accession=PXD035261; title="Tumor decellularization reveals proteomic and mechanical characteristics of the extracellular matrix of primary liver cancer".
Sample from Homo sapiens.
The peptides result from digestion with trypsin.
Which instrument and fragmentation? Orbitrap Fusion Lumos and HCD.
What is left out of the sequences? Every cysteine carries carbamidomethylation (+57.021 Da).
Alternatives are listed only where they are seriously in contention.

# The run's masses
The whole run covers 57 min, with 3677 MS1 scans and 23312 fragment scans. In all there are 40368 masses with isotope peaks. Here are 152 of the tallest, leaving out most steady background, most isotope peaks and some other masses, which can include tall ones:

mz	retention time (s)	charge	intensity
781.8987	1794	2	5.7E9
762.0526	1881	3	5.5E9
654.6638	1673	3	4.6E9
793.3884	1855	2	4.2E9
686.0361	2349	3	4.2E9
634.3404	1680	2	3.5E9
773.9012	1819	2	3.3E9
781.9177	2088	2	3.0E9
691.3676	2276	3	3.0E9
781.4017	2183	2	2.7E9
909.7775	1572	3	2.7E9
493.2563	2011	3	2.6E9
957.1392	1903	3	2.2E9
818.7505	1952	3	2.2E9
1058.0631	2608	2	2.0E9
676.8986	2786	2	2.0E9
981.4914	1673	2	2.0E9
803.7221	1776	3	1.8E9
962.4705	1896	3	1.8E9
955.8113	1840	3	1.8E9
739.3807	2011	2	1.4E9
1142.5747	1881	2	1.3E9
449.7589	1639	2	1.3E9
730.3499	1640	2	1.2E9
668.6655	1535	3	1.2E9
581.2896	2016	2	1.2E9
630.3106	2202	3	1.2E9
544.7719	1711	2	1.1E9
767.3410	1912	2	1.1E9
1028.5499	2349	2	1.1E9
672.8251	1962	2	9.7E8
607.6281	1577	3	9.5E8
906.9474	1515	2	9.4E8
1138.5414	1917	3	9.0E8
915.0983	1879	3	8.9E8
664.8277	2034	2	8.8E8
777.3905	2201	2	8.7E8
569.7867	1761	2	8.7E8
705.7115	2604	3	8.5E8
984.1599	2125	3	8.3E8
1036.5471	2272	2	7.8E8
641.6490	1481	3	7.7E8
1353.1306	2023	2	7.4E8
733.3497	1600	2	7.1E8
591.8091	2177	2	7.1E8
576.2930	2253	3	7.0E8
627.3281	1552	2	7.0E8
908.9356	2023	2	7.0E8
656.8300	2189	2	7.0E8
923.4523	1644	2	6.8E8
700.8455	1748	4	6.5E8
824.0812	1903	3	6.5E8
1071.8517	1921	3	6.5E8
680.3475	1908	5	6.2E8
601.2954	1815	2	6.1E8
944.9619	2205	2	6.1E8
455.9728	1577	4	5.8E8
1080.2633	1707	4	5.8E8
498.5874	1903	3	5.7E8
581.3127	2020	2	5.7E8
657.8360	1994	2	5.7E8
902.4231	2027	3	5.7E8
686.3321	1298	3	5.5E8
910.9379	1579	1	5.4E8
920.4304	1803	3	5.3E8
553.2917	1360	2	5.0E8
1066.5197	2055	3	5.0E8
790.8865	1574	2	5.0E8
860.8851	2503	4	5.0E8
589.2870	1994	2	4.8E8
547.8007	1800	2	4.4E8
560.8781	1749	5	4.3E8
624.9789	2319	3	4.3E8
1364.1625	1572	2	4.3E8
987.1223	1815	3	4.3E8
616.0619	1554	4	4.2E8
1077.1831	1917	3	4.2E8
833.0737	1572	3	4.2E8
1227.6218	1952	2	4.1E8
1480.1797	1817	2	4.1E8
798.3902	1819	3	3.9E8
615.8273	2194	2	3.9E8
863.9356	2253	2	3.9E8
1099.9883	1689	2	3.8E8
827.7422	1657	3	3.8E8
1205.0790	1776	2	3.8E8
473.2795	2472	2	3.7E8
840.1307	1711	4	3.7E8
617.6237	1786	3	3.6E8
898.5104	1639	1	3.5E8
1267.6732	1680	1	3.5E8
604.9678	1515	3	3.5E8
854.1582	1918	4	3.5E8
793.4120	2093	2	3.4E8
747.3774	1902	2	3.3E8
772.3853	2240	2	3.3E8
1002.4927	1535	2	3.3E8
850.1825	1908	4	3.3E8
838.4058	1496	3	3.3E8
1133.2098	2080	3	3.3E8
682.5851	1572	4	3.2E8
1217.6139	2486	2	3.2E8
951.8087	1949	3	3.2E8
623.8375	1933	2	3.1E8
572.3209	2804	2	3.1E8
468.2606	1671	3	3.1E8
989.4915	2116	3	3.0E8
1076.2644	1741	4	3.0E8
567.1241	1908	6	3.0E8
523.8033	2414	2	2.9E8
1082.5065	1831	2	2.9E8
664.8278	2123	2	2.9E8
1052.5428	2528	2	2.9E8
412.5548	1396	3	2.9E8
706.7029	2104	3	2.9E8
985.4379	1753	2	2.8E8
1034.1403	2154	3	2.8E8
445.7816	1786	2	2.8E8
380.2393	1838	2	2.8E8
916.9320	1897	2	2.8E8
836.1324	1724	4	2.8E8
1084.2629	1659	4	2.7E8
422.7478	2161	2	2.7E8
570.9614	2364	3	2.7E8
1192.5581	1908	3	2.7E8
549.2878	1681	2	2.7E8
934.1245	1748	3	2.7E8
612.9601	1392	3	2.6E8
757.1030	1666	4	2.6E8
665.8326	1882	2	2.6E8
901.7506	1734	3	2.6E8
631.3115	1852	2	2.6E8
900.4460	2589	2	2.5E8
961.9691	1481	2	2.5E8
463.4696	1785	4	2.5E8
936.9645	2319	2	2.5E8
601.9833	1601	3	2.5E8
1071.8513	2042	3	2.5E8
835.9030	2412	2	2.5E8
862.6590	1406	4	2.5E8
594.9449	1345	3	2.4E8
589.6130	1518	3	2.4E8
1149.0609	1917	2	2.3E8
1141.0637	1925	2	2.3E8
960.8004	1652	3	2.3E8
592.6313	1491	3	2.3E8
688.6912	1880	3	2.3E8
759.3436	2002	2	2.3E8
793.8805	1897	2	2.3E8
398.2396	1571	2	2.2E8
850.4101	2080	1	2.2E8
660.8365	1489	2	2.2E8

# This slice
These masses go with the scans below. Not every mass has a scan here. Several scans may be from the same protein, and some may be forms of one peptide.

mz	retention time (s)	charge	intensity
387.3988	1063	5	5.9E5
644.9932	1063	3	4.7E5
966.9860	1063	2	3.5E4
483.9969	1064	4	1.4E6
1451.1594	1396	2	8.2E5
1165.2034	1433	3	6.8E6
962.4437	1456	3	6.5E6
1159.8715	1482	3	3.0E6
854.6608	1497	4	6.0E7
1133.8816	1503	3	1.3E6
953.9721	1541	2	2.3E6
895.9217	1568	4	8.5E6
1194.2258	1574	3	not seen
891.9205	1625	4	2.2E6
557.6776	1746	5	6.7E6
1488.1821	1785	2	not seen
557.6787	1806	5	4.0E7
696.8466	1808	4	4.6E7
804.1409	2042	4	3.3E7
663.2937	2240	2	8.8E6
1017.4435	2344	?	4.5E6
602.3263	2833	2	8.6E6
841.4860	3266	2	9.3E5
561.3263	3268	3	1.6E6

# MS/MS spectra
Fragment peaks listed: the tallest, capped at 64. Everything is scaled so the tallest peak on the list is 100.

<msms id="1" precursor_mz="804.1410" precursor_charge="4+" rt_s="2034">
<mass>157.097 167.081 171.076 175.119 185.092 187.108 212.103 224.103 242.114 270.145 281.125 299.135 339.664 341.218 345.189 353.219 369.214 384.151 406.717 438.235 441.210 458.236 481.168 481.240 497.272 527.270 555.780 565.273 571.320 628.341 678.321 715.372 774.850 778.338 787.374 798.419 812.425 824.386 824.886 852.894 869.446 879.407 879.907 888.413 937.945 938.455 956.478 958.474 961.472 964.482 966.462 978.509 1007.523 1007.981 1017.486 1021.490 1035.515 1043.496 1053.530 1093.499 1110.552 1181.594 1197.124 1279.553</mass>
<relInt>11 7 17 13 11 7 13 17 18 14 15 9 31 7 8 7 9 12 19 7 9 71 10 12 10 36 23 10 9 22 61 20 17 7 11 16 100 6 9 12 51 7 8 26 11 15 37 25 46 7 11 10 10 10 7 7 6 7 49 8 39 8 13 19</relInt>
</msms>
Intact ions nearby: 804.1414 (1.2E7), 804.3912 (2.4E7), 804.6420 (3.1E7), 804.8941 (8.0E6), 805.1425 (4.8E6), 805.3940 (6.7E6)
Matched peaks:
175.119: y1
458.236: y4
571.320: y5
628.341: y6
715.372: y7
812.425: y8
406.717: y8²⁺
869.446: y9
956.478: y10
1053.530: y11
527.270: y11²⁺
1110.552: y12
555.780: y12²⁺
1181.594: y13
242.114: b3
299.135: b4
1093.499: b12
1279.553: b14
774.850: b17²⁺
824.386: b18²⁺
852.894: b19²⁺
888.413: b20²⁺
937.945: b21²⁺
966.462: b22²⁺
441.210: y4-NH3
1035.515: y11-H2O
224.103: b3-H2O
281.125: b4-H2O
879.407: b20-H2O²⁺
879.907: b20-NH3²⁺
1007.981: b23-H2O²⁺
1043.496: b24-H2O²⁺
157.097: internal-GV
167.081: internal-PS-H2O
171.076: internal-GP(+15.99)
185.092: internal-PS
270.145: internal-P(+15.99)GV
369.214: internal-P(+15.99)GVV
384.151: internal-PDGN
497.272: internal-P(+15.99)GVVGA
824.886: b18²⁺ isotope
938.455: b21²⁺ isotope
Call: GPSGP(+15.99)P(+15.99)GPDGNKGEP(+15.99)GVVGAVGTAGPSGPSGLPGER - speculative; or GPSGPP(+15.99)GP(+15.99)DGNKGEP(+15.99)GVVGAVGTAGPSGPSGLPGER - speculative
The fragments leave the site open.
Source protein: Collagen alpha-2(I) chain (COL1A2, P08123), if the peptide is right

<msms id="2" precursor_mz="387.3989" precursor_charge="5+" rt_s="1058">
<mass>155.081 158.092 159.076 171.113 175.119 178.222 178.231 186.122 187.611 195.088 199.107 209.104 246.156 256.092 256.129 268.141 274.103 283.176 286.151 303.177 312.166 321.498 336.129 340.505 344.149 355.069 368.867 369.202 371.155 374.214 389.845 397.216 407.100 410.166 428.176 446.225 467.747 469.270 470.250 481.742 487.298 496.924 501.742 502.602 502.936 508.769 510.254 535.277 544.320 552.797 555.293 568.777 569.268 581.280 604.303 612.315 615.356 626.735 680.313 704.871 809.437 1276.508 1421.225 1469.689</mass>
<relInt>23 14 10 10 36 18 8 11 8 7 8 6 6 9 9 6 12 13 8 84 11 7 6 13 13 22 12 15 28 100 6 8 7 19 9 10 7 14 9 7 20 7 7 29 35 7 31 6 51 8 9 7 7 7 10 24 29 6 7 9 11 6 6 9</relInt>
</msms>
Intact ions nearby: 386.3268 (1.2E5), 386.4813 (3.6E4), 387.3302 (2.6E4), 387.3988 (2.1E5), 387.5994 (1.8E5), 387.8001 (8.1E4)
Matched peaks:
175.119: y1
246.156: y2
303.177: y3
374.214: y4
187.611: y4²⁺
487.298: y5
544.320: y6
615.356: y7
809.437: y9
469.270: y10²⁺
555.293: y12²⁺
612.315: y13²⁺
704.871: y15²⁺
470.250: y15³⁺
502.602: y16³⁺
155.081: b2
256.129: b3
428.176: b5
158.092: y1-NH3
286.151: y3-NH3
410.166: b5-H2O
159.076: internal-TG
171.113: internal-GL
186.122: internal-GK
195.088: internal-GH
199.107: internal-PT
209.104: internal-HA
256.092: internal-TGD-H2O
274.103: internal-TGD
283.176: internal-PGK
371.155: internal-PTGD
397.216: internal-PGKN
569.268: internal-PGKNGD
502.936: y16³⁺ isotope
Call: GPTGDPGKNGDKGHAGLAGAR - firm
Source protein: Collagen alpha-2(I) chain (COL1A2, P08123)

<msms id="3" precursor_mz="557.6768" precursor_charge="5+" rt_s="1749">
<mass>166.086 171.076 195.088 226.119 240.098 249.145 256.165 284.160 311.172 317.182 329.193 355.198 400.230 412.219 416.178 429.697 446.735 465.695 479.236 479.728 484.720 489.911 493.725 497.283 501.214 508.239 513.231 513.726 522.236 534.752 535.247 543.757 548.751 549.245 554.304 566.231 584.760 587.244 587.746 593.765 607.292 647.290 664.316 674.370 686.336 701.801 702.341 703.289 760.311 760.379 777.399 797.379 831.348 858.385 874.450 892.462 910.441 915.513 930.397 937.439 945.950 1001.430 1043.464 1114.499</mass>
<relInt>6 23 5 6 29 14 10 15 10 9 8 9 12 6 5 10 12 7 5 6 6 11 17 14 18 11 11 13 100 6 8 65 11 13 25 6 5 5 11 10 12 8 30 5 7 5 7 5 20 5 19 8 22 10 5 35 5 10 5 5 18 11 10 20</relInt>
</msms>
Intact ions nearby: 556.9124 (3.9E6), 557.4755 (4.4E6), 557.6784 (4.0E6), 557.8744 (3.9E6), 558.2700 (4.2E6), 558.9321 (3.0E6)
Matched peaks:
329.193: y3
400.230: y4
497.283: y5
249.145: y5²⁺
554.304: y6
195.088: b2
479.236: b5
607.292: b6
664.316: b7
777.399: b8
760.379: b16²⁺
945.950: b20²⁺
647.290: b7-NH3
937.439: b20-NH3²⁺
226.119: internal-GAP
284.160: internal-GLP(+15.99)
355.198: internal-P(+15.99)GIA
412.219: internal-QGLP(+15.99)
Call: GHNGLQGLP(+15.99)GIAGHHGDQGAPGSVGPAGPR - speculative
Source protein: Collagen alpha-2(I) chain (COL1A2, P08123), if the peptide is right

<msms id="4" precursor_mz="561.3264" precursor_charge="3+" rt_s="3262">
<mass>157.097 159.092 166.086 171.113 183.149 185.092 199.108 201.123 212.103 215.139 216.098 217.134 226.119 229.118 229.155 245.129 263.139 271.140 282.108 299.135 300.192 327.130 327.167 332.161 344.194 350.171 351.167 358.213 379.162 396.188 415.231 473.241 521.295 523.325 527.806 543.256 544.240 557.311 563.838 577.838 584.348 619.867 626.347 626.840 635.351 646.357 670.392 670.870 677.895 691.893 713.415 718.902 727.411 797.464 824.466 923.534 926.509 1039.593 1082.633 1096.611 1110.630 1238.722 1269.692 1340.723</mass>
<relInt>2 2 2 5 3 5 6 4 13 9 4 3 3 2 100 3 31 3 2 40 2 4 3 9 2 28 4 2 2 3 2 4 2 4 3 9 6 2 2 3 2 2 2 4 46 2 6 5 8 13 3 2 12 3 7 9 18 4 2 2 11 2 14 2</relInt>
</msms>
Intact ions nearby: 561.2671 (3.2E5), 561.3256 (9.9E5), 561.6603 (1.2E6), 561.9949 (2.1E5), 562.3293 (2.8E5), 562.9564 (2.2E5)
Matched peaks:
229.155: y2
300.192: y3
216.098: b2
344.194: b3
797.464: b7
521.295: b9²⁺
577.838: b10²⁺
1269.692: b11
635.351: b11²⁺
691.893: b12²⁺
727.411: b13²⁺
327.167: b3-NH3
626.347: b11-H2O²⁺
626.840: b11-NH3²⁺
718.902: b13-NH3²⁺
157.097: internal-PS-CO
185.092: internal-PS
201.123: internal-LD-CO
217.134: internal-PF-CO
229.118: internal-LD
245.129: internal-PF
358.213: internal-LPF
473.241: internal-PFLD
Call: TNKPSRLPFLDIAPL - firm
Source protein: Collagen alpha-2(I) chain (COL1A2, P08123)

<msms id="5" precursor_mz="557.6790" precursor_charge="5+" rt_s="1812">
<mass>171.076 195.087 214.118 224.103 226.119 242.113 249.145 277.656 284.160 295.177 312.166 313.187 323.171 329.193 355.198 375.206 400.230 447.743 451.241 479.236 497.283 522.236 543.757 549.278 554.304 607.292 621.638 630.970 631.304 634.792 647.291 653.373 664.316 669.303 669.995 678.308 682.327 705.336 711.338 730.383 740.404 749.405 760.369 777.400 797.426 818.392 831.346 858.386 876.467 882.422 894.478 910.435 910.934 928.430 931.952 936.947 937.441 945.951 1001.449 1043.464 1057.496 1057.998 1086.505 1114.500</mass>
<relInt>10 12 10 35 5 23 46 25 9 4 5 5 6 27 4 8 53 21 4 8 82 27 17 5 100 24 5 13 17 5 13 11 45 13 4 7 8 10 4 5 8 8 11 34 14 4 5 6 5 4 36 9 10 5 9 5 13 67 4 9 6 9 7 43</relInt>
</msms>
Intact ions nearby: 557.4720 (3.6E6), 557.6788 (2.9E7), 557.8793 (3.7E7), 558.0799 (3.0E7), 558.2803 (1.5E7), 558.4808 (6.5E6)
Matched peaks:
329.193: y3
400.230: y4
497.283: y5
249.145: y5²⁺
554.304: y6
277.656: y6²⁺
653.373: y7
740.404: y8
797.426: y9
894.478: y10
447.743: y10²⁺
669.995: y22³⁺
195.087: b2
479.236: b5
607.292: b6
664.316: b7
777.400: b8
910.435: b19²⁺
945.951: b20²⁺
630.970: b20³⁺
682.327: b22³⁺
711.338: b23³⁺
312.166: y3-NH3
876.467: y10-H2O
818.392: y18-H2O²⁺
647.291: b7-NH3
936.947: b20-H2O²⁺
937.441: b20-NH3²⁺
1057.496: b23-H2O²⁺
1057.998: b23-NH3²⁺
451.241: a5
749.405: a8
171.076: internal-P(+15.99)G
224.103: internal-PGS-H2O
226.119: internal-GAP
242.113: internal-PGS
284.160: internal-GLP(+15.99)
323.171: internal-PAGP
355.198: internal-P(+15.99)GIA
549.278: internal-P(+15.99)GIAGH
631.304: b20³⁺ isotope
910.934: b19²⁺ isotope
Call: GHNGLQGLP(+15.99)GIAGHHGDQGAPGSVGPAGPR - tentative
Source protein: Collagen alpha-2(I) chain (COL1A2, P08123), if the peptide is right

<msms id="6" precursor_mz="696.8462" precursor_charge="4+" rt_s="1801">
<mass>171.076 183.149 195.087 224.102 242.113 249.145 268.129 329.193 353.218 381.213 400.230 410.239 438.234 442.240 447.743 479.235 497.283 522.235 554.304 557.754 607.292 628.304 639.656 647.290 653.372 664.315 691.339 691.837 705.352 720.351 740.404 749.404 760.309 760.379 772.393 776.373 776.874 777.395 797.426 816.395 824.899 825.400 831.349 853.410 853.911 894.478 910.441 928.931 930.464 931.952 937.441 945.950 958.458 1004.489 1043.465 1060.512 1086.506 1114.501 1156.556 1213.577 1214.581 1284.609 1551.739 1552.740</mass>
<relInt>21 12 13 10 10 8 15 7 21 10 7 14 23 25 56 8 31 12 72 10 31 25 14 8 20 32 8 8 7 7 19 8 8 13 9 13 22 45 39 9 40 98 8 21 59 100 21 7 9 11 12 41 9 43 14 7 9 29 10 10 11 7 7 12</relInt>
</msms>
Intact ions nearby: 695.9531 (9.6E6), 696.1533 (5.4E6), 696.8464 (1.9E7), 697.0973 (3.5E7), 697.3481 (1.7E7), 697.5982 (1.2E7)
Matched peaks:
329.193: y3
400.230: y4
497.283: y5
249.145: y5²⁺
554.304: y6
653.372: y7
740.404: y8
797.426: y9
894.478: y10
447.743: y10²⁺
1004.489: y22²⁺
195.087: b2
479.235: b5
607.292: b6
664.315: b7
777.395: b8
760.379: b16²⁺
945.950: b20²⁺
853.911: y19-H2O²⁺
647.290: b7-NH3
937.441: b20-NH3²⁺
749.404: a8
171.076: internal-P(+15.99)G
224.102: internal-PGS-H2O
242.113: internal-PGS
Call: GHNGLQGLP(+15.99)GIAGHHGDQGAPGSVGPAGPR - fair
Source protein: Collagen alpha-2(I) chain (COL1A2, P08123), if the peptide is right

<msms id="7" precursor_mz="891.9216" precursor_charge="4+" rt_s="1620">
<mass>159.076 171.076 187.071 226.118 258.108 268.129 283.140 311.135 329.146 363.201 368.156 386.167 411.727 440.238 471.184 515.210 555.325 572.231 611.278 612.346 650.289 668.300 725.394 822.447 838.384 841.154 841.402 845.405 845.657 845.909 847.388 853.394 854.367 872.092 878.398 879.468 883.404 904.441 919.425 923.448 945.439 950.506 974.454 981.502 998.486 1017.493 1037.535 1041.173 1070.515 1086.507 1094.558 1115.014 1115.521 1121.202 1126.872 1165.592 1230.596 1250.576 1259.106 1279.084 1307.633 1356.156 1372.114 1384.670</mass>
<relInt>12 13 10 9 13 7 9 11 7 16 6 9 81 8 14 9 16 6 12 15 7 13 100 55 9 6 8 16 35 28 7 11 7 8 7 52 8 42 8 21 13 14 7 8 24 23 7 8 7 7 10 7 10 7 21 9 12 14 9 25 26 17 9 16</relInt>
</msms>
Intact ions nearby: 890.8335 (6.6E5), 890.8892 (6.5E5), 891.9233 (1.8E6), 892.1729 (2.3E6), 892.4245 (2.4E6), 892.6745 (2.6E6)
Matched peaks:
555.325: y5
612.346: y6
725.394: y7
363.201: y7²⁺
822.447: y8
411.727: y8²⁺
879.468: y9
440.238: y9²⁺
950.506: y10
1037.535: y11
1094.558: y12
1165.592: y13
1230.596: y26²⁺
1259.106: y27²⁺
1307.633: y28²⁺
872.092: y28³⁺
1356.156: y29²⁺
904.441: y29³⁺
1384.670: y30²⁺
923.448: y30³⁺
998.486: y32³⁺
1017.493: y33³⁺
1041.173: y34³⁺
1126.872: y37³⁺
845.405: y37⁴⁺
187.071: b2
515.210: b6
572.231: b7
854.367: b10
1372.114: b31²⁺
159.076: a2
171.076: internal-P(+15.99)G
226.118: internal-PQ
258.108: internal-P(+15.99)GS
268.129: internal-GPP(+15.99)
283.140: internal-GPQ
329.146: internal-P(+15.99)GSA
386.167: internal-P(+15.99)GSAG
845.657: y37⁴⁺ isotope
845.909: y37⁴⁺ 2nd isotope
Call: GEP(+15.99)GSAGPQGPPGPSGEEGKRGPNGEAGSAGPP(+15.99)GPP(+15.99)GLR - fair
Source protein: Collagen alpha-2(I) chain (COL1A2, P08123), if the peptide is right

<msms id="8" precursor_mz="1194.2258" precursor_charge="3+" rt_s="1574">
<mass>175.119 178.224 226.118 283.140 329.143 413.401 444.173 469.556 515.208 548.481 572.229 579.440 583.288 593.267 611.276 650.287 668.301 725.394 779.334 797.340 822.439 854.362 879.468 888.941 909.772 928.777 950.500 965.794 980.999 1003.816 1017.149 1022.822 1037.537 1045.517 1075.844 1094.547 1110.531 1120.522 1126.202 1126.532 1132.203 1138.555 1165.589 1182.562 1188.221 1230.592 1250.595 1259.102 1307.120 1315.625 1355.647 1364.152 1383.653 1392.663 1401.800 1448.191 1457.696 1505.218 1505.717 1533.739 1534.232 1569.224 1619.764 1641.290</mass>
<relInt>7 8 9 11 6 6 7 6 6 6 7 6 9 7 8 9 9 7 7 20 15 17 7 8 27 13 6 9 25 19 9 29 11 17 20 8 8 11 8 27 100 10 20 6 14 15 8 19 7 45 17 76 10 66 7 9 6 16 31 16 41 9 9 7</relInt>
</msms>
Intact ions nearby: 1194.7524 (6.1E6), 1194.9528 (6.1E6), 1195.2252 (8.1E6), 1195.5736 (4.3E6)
Matched peaks:
175.119: y1
725.394: y7
822.439: y8
879.468: y9
950.500: y10
1037.537: y11
1094.547: y12
1165.589: y13
1619.764: y18
980.999: y21²⁺
1045.517: y22²⁺
1138.555: y24²⁺
1230.592: y26²⁺
1259.102: y27²⁺
1315.625: y28²⁺
1364.152: y29²⁺
1392.663: y30²⁺
1505.218: y32²⁺
1533.739: y33²⁺
1641.290: y36²⁺
1132.203: y37³⁺
444.173: b5
515.208: b6
572.229: b7
797.340: b9
854.362: b10
1250.595: y27-NH3²⁺
1307.120: y28-NH3²⁺
1355.647: y29-NH3²⁺
1383.653: y30-H2O²⁺
1448.191: y31-NH3²⁺
779.334: b9-H2O
1188.221: prec-H2O³⁺
226.118: internal-PQ
283.140: internal-GPQ
329.143: internal-P(+15.99)GSA
1505.717: y32²⁺ isotope
1534.232: y33²⁺ isotope
Call: GEP(+15.99)GSAGPQGPP(+15.99)GPSGEEGKRGPNGEAGSAGPP(+15.99)GPP(+15.99)GLR - fair
Source protein: Collagen alpha-2(I) chain (COL1A2, P08123), if the peptide is right

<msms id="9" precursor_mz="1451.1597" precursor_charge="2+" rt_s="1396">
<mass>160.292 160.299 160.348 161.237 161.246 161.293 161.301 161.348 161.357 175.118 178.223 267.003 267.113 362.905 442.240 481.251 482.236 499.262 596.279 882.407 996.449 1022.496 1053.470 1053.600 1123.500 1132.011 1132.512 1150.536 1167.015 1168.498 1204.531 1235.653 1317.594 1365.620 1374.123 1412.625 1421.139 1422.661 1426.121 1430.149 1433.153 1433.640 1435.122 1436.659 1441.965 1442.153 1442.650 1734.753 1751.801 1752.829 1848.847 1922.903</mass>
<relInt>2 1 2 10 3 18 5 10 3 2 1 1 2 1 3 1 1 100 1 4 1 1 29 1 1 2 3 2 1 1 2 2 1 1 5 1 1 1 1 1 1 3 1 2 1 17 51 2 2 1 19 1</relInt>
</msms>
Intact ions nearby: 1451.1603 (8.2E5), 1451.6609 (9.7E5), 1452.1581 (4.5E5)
Matched peaks:
175.118: y1
442.240: y4
499.262: y5
882.407: y9
996.449: y10
1053.470: y11
1168.498: y12
1132.011: y24²⁺
1317.594: y29²⁺
1374.123: y30²⁺
1422.661: y31²⁺
1022.496: b12
1848.847: b21
482.236: y5-NH3
596.279: y6-H2O
1734.753: y18-NH3
1123.500: y24-NH3²⁺
1167.015: y25-NH3²⁺
1365.620: y30-NH3²⁺
1442.153: prec-H2O²⁺
1442.650: prec-NH3²⁺
1132.512: y24²⁺ isotope
Call: GPP(+15.99)GAVGSP(+15.99)GVNGAP(+15.99)GEAGRDGNPGNDGPP(+15.99)GR - speculative
Source protein: Collagen alpha-2(I) chain (COL1A2, P08123), if the peptide is right

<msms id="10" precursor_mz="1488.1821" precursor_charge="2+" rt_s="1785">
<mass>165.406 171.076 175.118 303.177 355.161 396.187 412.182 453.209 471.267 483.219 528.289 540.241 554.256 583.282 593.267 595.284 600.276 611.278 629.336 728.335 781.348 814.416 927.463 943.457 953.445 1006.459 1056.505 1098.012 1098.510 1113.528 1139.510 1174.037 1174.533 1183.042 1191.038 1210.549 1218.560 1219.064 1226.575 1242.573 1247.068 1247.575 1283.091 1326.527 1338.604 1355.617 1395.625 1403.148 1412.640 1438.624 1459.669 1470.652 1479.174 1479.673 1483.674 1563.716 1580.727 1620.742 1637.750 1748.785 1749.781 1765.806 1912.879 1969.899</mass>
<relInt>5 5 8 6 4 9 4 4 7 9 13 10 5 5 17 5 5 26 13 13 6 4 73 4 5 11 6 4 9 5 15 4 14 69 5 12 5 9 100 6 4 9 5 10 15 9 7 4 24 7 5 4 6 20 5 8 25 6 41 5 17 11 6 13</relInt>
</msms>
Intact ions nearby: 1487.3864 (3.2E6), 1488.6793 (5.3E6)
Matched peaks:
175.118: y1
303.177: y3
471.267: y5
528.289: y6
629.336: y7
814.416: y9
927.463: y10
1056.505: y11
1113.528: y12
1226.575: y13
1355.617: y14
1412.640: y15
1483.674: y16
1580.727: y17
1637.750: y18
1765.806: y19
1912.879: y20
1969.899: y21
1098.012: y23²⁺
1183.042: y25²⁺
1218.560: y26²⁺
1247.068: y27²⁺
1403.148: y31²⁺
1459.669: y32²⁺
171.076: b2
412.182: b5
483.219: b6
540.241: b7
611.278: b8
781.348: b10
1006.459: b12
1210.549: b14
1338.604: b15
1395.625: b16
1563.716: b18
1620.742: b19
1749.781: b20
1748.785: y19-NH3
1174.037: y25-H2O²⁺
1174.533: y25-NH3²⁺
593.267: b8-H2O
583.282: a8
1479.174: prec-H2O²⁺
1479.673: prec-NH3²⁺
355.161: internal-P(+15.99)P(+15.99)GA
396.187: internal-P(+15.99)GPQ
453.209: internal-P(+15.99)GPQG
554.256: internal-P(+15.99)GQTGP
600.276: internal-P(+15.99)GPQGF
1098.510: y23²⁺ isotope
1219.064: y26²⁺ isotope
1247.575: y27²⁺ isotope
Call: GP(+15.99)P(+15.99)GAAGAP(+15.99)GPQGFQGPAGEP(+15.99)GEP(+15.99)GQTGPAGAR - fair
Source protein: Collagen alpha-2(I) chain (COL1A2, P08123), if the peptide is right

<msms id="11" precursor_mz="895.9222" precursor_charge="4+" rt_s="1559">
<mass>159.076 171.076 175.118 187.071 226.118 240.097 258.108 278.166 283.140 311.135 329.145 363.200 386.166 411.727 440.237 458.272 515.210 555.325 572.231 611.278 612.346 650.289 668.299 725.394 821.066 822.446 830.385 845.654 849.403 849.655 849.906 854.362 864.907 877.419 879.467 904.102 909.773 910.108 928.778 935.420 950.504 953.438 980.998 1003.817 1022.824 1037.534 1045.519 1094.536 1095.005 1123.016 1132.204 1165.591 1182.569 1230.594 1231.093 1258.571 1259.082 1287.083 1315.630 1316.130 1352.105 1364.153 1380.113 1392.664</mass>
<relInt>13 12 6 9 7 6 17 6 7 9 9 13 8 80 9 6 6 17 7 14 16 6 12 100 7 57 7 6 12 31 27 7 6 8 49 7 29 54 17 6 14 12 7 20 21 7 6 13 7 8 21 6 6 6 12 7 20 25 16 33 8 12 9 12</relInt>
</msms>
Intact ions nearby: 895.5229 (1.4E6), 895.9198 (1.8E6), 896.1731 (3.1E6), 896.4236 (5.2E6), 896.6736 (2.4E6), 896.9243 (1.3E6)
Matched peaks:
175.118: y1
458.272: y4
555.325: y5
278.166: y5²⁺
612.346: y6
725.394: y7
363.200: y7²⁺
822.446: y8
411.727: y8²⁺
879.467: y9
440.237: y9²⁺
950.504: y10
1037.534: y11
1165.591: y13
980.998: y21²⁺
1045.519: y22²⁺
1230.594: y26²⁺
1315.630: y28²⁺
877.419: y28³⁺
1364.153: y29²⁺
909.773: y29³⁺
1392.664: y30²⁺
928.778: y30³⁺
1003.817: y32³⁺
1022.824: y33³⁺
1132.204: y37³⁺
849.403: y37⁴⁺
187.071: b2
515.210: b6
572.231: b7
854.362: b10
1380.113: b31²⁺
159.076: a2
171.076: internal-P(+15.99)G
226.118: internal-PQ
240.097: internal-P(+15.99)GS-H2O
258.108: internal-P(+15.99)GS
283.140: internal-GPQ
329.145: internal-P(+15.99)GSA
386.166: internal-P(+15.99)GSAG
849.655: y37⁴⁺ isotope
849.906: y37⁴⁺ 2nd isotope
910.108: y29³⁺ isotope
1231.093: y26²⁺ isotope
1316.130: y28²⁺ isotope
Call: GEP(+15.99)GSAGPQGPP(+15.99)GPSGEEGKRGPNGEAGSAGPP(+15.99)GPP(+15.99)GLR - fair
Source protein: Collagen alpha-2(I) chain (COL1A2, P08123), if the peptide is right

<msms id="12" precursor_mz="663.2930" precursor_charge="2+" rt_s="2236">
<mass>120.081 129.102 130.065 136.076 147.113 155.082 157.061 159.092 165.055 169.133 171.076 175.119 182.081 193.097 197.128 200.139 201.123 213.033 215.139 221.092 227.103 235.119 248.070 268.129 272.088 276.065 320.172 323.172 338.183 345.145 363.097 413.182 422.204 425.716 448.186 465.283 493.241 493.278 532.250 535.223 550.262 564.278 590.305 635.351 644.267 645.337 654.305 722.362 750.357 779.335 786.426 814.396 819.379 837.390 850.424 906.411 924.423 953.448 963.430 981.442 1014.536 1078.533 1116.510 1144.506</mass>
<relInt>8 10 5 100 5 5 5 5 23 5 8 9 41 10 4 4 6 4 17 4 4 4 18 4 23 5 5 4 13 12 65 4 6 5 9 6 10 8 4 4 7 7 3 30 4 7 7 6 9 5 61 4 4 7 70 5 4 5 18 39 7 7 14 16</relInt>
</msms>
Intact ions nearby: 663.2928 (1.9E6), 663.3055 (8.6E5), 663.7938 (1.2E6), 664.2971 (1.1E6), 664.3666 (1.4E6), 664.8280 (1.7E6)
Matched peaks:
182.081: y1
345.145: y2
201.123: b2
338.183: b3
564.278: b5
750.357: b6
837.390: b7
924.423: b8
981.442: b9
1144.506: b10
320.172: b3-H2O
819.379: b7-H2O
906.411: b8-H2O
963.430: b9-H2O
722.362: a6
953.448: a9
1116.510: a10
413.182: internal-PEW
644.267: internal-PEWSSG
136.076: Y immonium
159.092: W immonium
Call: LSHPEWSSGYY - firm
Source protein: Collagen alpha-2(I) chain (COL1A2, P08123)

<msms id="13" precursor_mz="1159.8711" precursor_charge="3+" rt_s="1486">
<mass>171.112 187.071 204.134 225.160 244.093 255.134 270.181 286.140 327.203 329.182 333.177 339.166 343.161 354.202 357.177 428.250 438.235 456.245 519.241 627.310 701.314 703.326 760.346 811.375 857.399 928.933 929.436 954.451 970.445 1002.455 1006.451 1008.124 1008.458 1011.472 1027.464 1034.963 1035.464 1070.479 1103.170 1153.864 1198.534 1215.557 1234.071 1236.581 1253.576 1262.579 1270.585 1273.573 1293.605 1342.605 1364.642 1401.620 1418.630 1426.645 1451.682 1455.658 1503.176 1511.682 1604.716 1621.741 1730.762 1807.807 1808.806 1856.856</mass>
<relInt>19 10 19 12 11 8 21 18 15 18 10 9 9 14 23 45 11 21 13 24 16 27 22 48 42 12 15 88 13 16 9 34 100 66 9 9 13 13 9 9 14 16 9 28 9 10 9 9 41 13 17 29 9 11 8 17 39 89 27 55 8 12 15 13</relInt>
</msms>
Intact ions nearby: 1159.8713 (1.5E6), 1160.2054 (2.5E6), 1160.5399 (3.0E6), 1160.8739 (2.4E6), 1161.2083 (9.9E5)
Matched peaks: -
Call: unidentified

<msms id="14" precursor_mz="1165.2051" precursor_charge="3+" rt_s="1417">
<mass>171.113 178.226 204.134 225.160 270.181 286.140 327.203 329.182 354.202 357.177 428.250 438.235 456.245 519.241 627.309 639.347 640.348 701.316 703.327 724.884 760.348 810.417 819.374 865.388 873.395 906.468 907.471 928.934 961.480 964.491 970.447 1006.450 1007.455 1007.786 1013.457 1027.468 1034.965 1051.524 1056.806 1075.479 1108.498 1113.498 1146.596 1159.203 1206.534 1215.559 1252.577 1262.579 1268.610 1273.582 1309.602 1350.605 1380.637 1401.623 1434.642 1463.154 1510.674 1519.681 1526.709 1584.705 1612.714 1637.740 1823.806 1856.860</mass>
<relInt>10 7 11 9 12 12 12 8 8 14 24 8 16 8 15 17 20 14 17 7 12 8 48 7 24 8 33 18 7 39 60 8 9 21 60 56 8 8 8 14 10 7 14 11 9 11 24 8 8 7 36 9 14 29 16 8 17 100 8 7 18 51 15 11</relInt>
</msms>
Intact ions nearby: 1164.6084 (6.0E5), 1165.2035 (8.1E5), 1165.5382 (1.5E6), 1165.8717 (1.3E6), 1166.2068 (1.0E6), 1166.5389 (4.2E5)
Matched peaks: -
Call: no reliable match

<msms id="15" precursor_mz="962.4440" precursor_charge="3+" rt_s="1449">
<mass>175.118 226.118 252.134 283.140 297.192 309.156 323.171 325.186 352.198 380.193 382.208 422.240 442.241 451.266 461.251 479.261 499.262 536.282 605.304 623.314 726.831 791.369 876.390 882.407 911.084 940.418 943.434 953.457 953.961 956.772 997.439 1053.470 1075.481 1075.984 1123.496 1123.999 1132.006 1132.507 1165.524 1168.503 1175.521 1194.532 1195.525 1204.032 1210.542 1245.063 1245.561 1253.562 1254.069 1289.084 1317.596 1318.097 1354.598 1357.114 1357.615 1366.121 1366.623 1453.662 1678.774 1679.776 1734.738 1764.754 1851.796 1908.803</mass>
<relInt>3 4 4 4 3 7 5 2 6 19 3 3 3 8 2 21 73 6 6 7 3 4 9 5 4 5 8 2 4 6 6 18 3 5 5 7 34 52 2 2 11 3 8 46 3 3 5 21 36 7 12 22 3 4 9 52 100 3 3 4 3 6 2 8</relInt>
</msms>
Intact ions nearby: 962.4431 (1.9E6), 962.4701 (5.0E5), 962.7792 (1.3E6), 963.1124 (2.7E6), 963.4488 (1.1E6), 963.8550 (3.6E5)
Matched peaks:
175.118: y1
442.241: y4
499.262: y5
882.407: y9
1053.470: y11
1168.503: y12
726.831: y15²⁺
876.390: y18²⁺
940.418: y20²⁺
997.439: y21²⁺
1075.481: y23²⁺
1132.006: y24²⁺
1175.521: y25²⁺
1204.032: y26²⁺
1253.562: y27²⁺
1289.084: y28²⁺
1317.596: y29²⁺
1366.121: y30²⁺
911.084: y30³⁺
943.434: y31³⁺
252.134: b3
309.156: b4
380.193: b5
479.261: b6
536.282: b7
623.314: b8
1734.738: y18-NH3
1123.496: y24-NH3²⁺
1195.525: y26-NH3²⁺
1245.063: y27-NH3²⁺
1357.114: y30-H2O²⁺
1357.615: y30-NH3²⁺
461.251: b6-H2O
605.304: b8-H2O
352.198: a5
451.266: a6
956.772: prec-NH3³⁺
226.118: internal-PGA
323.171: internal-PPGA
325.186: internal-PGAV
382.208: internal-PGAVG
422.240: internal-PPGAV
1075.984: y23²⁺ isotope
1123.999: y24-NH3²⁺ isotope
1132.507: y24²⁺ isotope
1245.561: y27-NH3²⁺ isotope
1254.069: y27²⁺ isotope
1318.097: y29²⁺ isotope
1366.623: y30²⁺ isotope
Call: GPPGAVGSP(+15.99)GVNGAP(+15.99)GEAGRDGNPGNDGPP(+15.99)GR - fair
Source protein: Collagen alpha-2(I) chain (COL1A2, P08123), if the peptide is right

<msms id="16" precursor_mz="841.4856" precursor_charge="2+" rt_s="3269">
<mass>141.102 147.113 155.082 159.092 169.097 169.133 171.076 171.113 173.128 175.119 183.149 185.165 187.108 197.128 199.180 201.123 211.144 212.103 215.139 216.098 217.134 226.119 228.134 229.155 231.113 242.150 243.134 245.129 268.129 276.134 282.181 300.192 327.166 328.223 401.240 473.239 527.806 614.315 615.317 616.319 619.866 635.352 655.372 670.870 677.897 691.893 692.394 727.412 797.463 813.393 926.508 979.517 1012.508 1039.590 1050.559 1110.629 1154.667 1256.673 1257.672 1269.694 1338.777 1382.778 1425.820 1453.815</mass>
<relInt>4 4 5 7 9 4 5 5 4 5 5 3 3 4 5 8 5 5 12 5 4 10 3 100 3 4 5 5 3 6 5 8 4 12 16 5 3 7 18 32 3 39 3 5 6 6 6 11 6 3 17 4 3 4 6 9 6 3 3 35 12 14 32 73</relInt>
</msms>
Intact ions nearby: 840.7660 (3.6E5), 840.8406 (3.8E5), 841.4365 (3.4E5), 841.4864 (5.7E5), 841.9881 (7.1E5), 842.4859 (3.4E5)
Same neutral mass as scan 4, in a different charge state and at about the same time. Recurring here: scan 4's b2, b7, b11, b11²⁺, b12²⁺, b13²⁺, y2 and y3.
Matched peaks:
229.155: y2
300.192: y3
1338.777: y12
216.098: b2
797.463: b7
1154.667: b10
1269.694: b11
635.352: b11²⁺
1382.778: b12
691.893: b12²⁺
1453.815: b13
727.412: b13²⁺
211.144: y2-H2O
282.181: y3-H2O
327.166: b3-NH3
1425.820: a13
141.102: internal-AP-CO
169.097: internal-AP
217.134: internal-PF-CO
245.129: internal-PF
473.239: internal-PFLD
692.394: b12²⁺ isotope
Call: TNKPSRLPFLDIAPL - firm
Source protein: Collagen alpha-2(I) chain (COL1A2, P08123)

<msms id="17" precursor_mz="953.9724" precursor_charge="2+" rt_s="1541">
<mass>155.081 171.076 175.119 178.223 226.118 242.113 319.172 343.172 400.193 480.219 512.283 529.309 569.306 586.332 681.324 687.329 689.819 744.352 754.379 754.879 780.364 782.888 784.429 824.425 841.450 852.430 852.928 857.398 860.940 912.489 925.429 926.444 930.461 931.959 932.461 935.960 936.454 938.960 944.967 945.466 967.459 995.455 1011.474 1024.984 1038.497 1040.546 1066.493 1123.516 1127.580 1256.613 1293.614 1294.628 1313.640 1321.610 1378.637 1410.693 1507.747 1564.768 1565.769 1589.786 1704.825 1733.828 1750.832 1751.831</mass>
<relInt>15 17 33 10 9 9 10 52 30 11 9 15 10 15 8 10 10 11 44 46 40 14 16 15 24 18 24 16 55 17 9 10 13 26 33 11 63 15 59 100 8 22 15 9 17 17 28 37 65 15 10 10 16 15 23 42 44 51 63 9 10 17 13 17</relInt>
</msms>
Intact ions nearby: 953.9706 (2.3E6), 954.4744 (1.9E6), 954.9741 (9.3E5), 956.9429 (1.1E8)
Matched peaks:
175.119: y1
319.172: y3
529.309: y5
586.332: y6
784.429: y8
841.450: y9
912.489: y10
1040.546: y12
1127.580: y13
1256.613: y14
1313.640: y15
1410.693: y16
1507.747: y17
754.379: y17²⁺
1564.768: y18
782.888: y18²⁺
860.940: y19²⁺
343.172: b3
400.193: b4
780.364: b8
995.455: b11
1066.493: b12
1123.516: b13
1321.610: b15
1378.637: b16
689.819: b16²⁺
512.283: y5-NH3
569.306: y6-NH3
824.425: y9-NH3
852.430: y19-NH3²⁺
480.219: b5-NH3
967.459: a11
1038.497: a12
1293.614: a15
944.967: prec-H2O²⁺
945.466: prec-NH3²⁺
155.081: internal-GP
226.118: internal-AGP
754.879: y17²⁺ isotope
852.928: y19-NH3²⁺ isotope
1294.628: a15 isotope
1565.769: y18 isotope
Call: GERGPPGESGAAGPTGPIGSR - firm
Source protein: Collagen alpha-2(I) chain (COL1A2, P08123)

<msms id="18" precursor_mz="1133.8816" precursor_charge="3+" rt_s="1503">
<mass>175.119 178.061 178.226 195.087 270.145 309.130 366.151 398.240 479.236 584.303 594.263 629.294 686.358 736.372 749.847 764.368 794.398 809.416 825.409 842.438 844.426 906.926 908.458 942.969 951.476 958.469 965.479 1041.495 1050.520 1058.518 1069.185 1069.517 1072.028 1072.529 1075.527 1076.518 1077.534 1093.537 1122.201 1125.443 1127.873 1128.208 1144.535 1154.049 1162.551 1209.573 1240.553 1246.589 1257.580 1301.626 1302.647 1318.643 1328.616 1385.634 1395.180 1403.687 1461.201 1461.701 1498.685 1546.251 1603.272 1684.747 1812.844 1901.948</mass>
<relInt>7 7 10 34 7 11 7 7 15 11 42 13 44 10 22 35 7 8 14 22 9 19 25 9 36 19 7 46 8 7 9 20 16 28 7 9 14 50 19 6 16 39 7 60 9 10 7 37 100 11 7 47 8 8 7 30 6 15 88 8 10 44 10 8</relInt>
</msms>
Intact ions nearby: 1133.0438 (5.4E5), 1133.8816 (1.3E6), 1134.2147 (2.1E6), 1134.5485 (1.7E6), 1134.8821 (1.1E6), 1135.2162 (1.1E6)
Matched peaks: -
Call: no peptide assigned

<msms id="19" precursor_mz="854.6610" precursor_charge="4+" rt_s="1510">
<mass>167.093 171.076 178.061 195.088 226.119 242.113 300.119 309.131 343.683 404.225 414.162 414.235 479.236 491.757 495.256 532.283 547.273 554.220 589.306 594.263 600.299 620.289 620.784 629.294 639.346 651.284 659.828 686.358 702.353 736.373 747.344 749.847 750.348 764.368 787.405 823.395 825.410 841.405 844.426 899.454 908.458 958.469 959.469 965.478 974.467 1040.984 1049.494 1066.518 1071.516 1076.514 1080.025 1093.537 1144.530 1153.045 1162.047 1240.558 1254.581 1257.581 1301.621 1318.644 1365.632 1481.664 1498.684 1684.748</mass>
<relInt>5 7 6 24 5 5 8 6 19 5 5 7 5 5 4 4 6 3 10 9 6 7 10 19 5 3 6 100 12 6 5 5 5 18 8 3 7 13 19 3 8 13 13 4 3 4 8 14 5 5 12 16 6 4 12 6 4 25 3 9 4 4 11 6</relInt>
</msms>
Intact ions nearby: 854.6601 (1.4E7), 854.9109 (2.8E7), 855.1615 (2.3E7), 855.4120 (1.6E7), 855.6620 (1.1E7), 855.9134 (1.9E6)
Matched peaks: -
Call: no reliable match

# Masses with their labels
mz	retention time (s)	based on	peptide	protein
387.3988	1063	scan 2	GPTGDPGKNGDKGHAGLAGAR	COL1A2
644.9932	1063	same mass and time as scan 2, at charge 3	GPTGDPGKNGDKGHAGLAGAR	COL1A2
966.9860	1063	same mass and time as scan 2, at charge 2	GPTGDPGKNGDKGHAGLAGAR	COL1A2
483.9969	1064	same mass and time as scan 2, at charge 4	GPTGDPGKNGDKGHAGLAGAR	COL1A2
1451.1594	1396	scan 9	GPP(+15.99)GAVGSP(+15.99)GVNGAP(+15.99)GEAGRDGNPGNDGPP(+15.99)GR (only a guess)	COL1A2, if the peptide is right
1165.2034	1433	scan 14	no label	-
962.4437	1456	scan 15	GPPGAVGSP(+15.99)GVNGAP(+15.99)GEAGRDGNPGNDGPP(+15.99)GR (uncertain)	COL1A2, if the peptide is right
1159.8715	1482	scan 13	no label	-
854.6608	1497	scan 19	no label	-
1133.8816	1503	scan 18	no label	-
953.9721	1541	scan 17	GERGPPGESGAAGPTGPIGSR	COL1A2
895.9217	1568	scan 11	GEP(+15.99)GSAGPQGPP(+15.99)GPSGEEGKRGPNGEAGSAGPP(+15.99)GPP(+15.99)GLR (uncertain)	COL1A2, if the peptide is right
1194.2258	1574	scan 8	GEP(+15.99)GSAGPQGPP(+15.99)GPSGEEGKRGPNGEAGSAGPP(+15.99)GPP(+15.99)GLR (uncertain)	COL1A2, if the peptide is right
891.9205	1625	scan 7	GEP(+15.99)GSAGPQGPPGPSGEEGKRGPNGEAGSAGPP(+15.99)GPP(+15.99)GLR (uncertain)	COL1A2, if the peptide is right
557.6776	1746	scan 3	GHNGLQGLP(+15.99)GIAGHHGDQGAPGSVGPAGPR (only a guess)	COL1A2, if the peptide is right
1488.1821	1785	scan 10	GP(+15.99)P(+15.99)GAAGAP(+15.99)GPQGFQGPAGEP(+15.99)GEP(+15.99)GQTGPAGAR (uncertain)	COL1A2, if the peptide is right
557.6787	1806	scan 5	GHNGLQGLP(+15.99)GIAGHHGDQGAPGSVGPAGPR (uncertain)	COL1A2, if the peptide is right
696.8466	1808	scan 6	GHNGLQGLP(+15.99)GIAGHHGDQGAPGSVGPAGPR (uncertain)	COL1A2, if the peptide is right
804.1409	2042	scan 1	GPSGP(+15.99)P(+15.99)GPDGNKGEP(+15.99)GVVGAVGTAGPSGPSGLPGER (only a guess)	COL1A2, if the peptide is right
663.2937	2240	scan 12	LSHPEWSSGYY	COL1A2
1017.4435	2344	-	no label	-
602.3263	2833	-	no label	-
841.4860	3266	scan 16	TNKPSRLPFLDIAPL	COL1A2
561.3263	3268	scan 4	TNKPSRLPFLDIAPL	COL1A2

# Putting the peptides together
- Scans 2, 4, 12, 16 and 17: 4 peptides of Collagen alpha-2(I) chain (COL1A2, P08123). These scans cover residues 499-519, 589-609, 1168-1178 and 1333-1347 of its 1366 residues. Scans 1, 3, 5, 6, 7, 8, 9, 10, 11 and 15 may belong here too.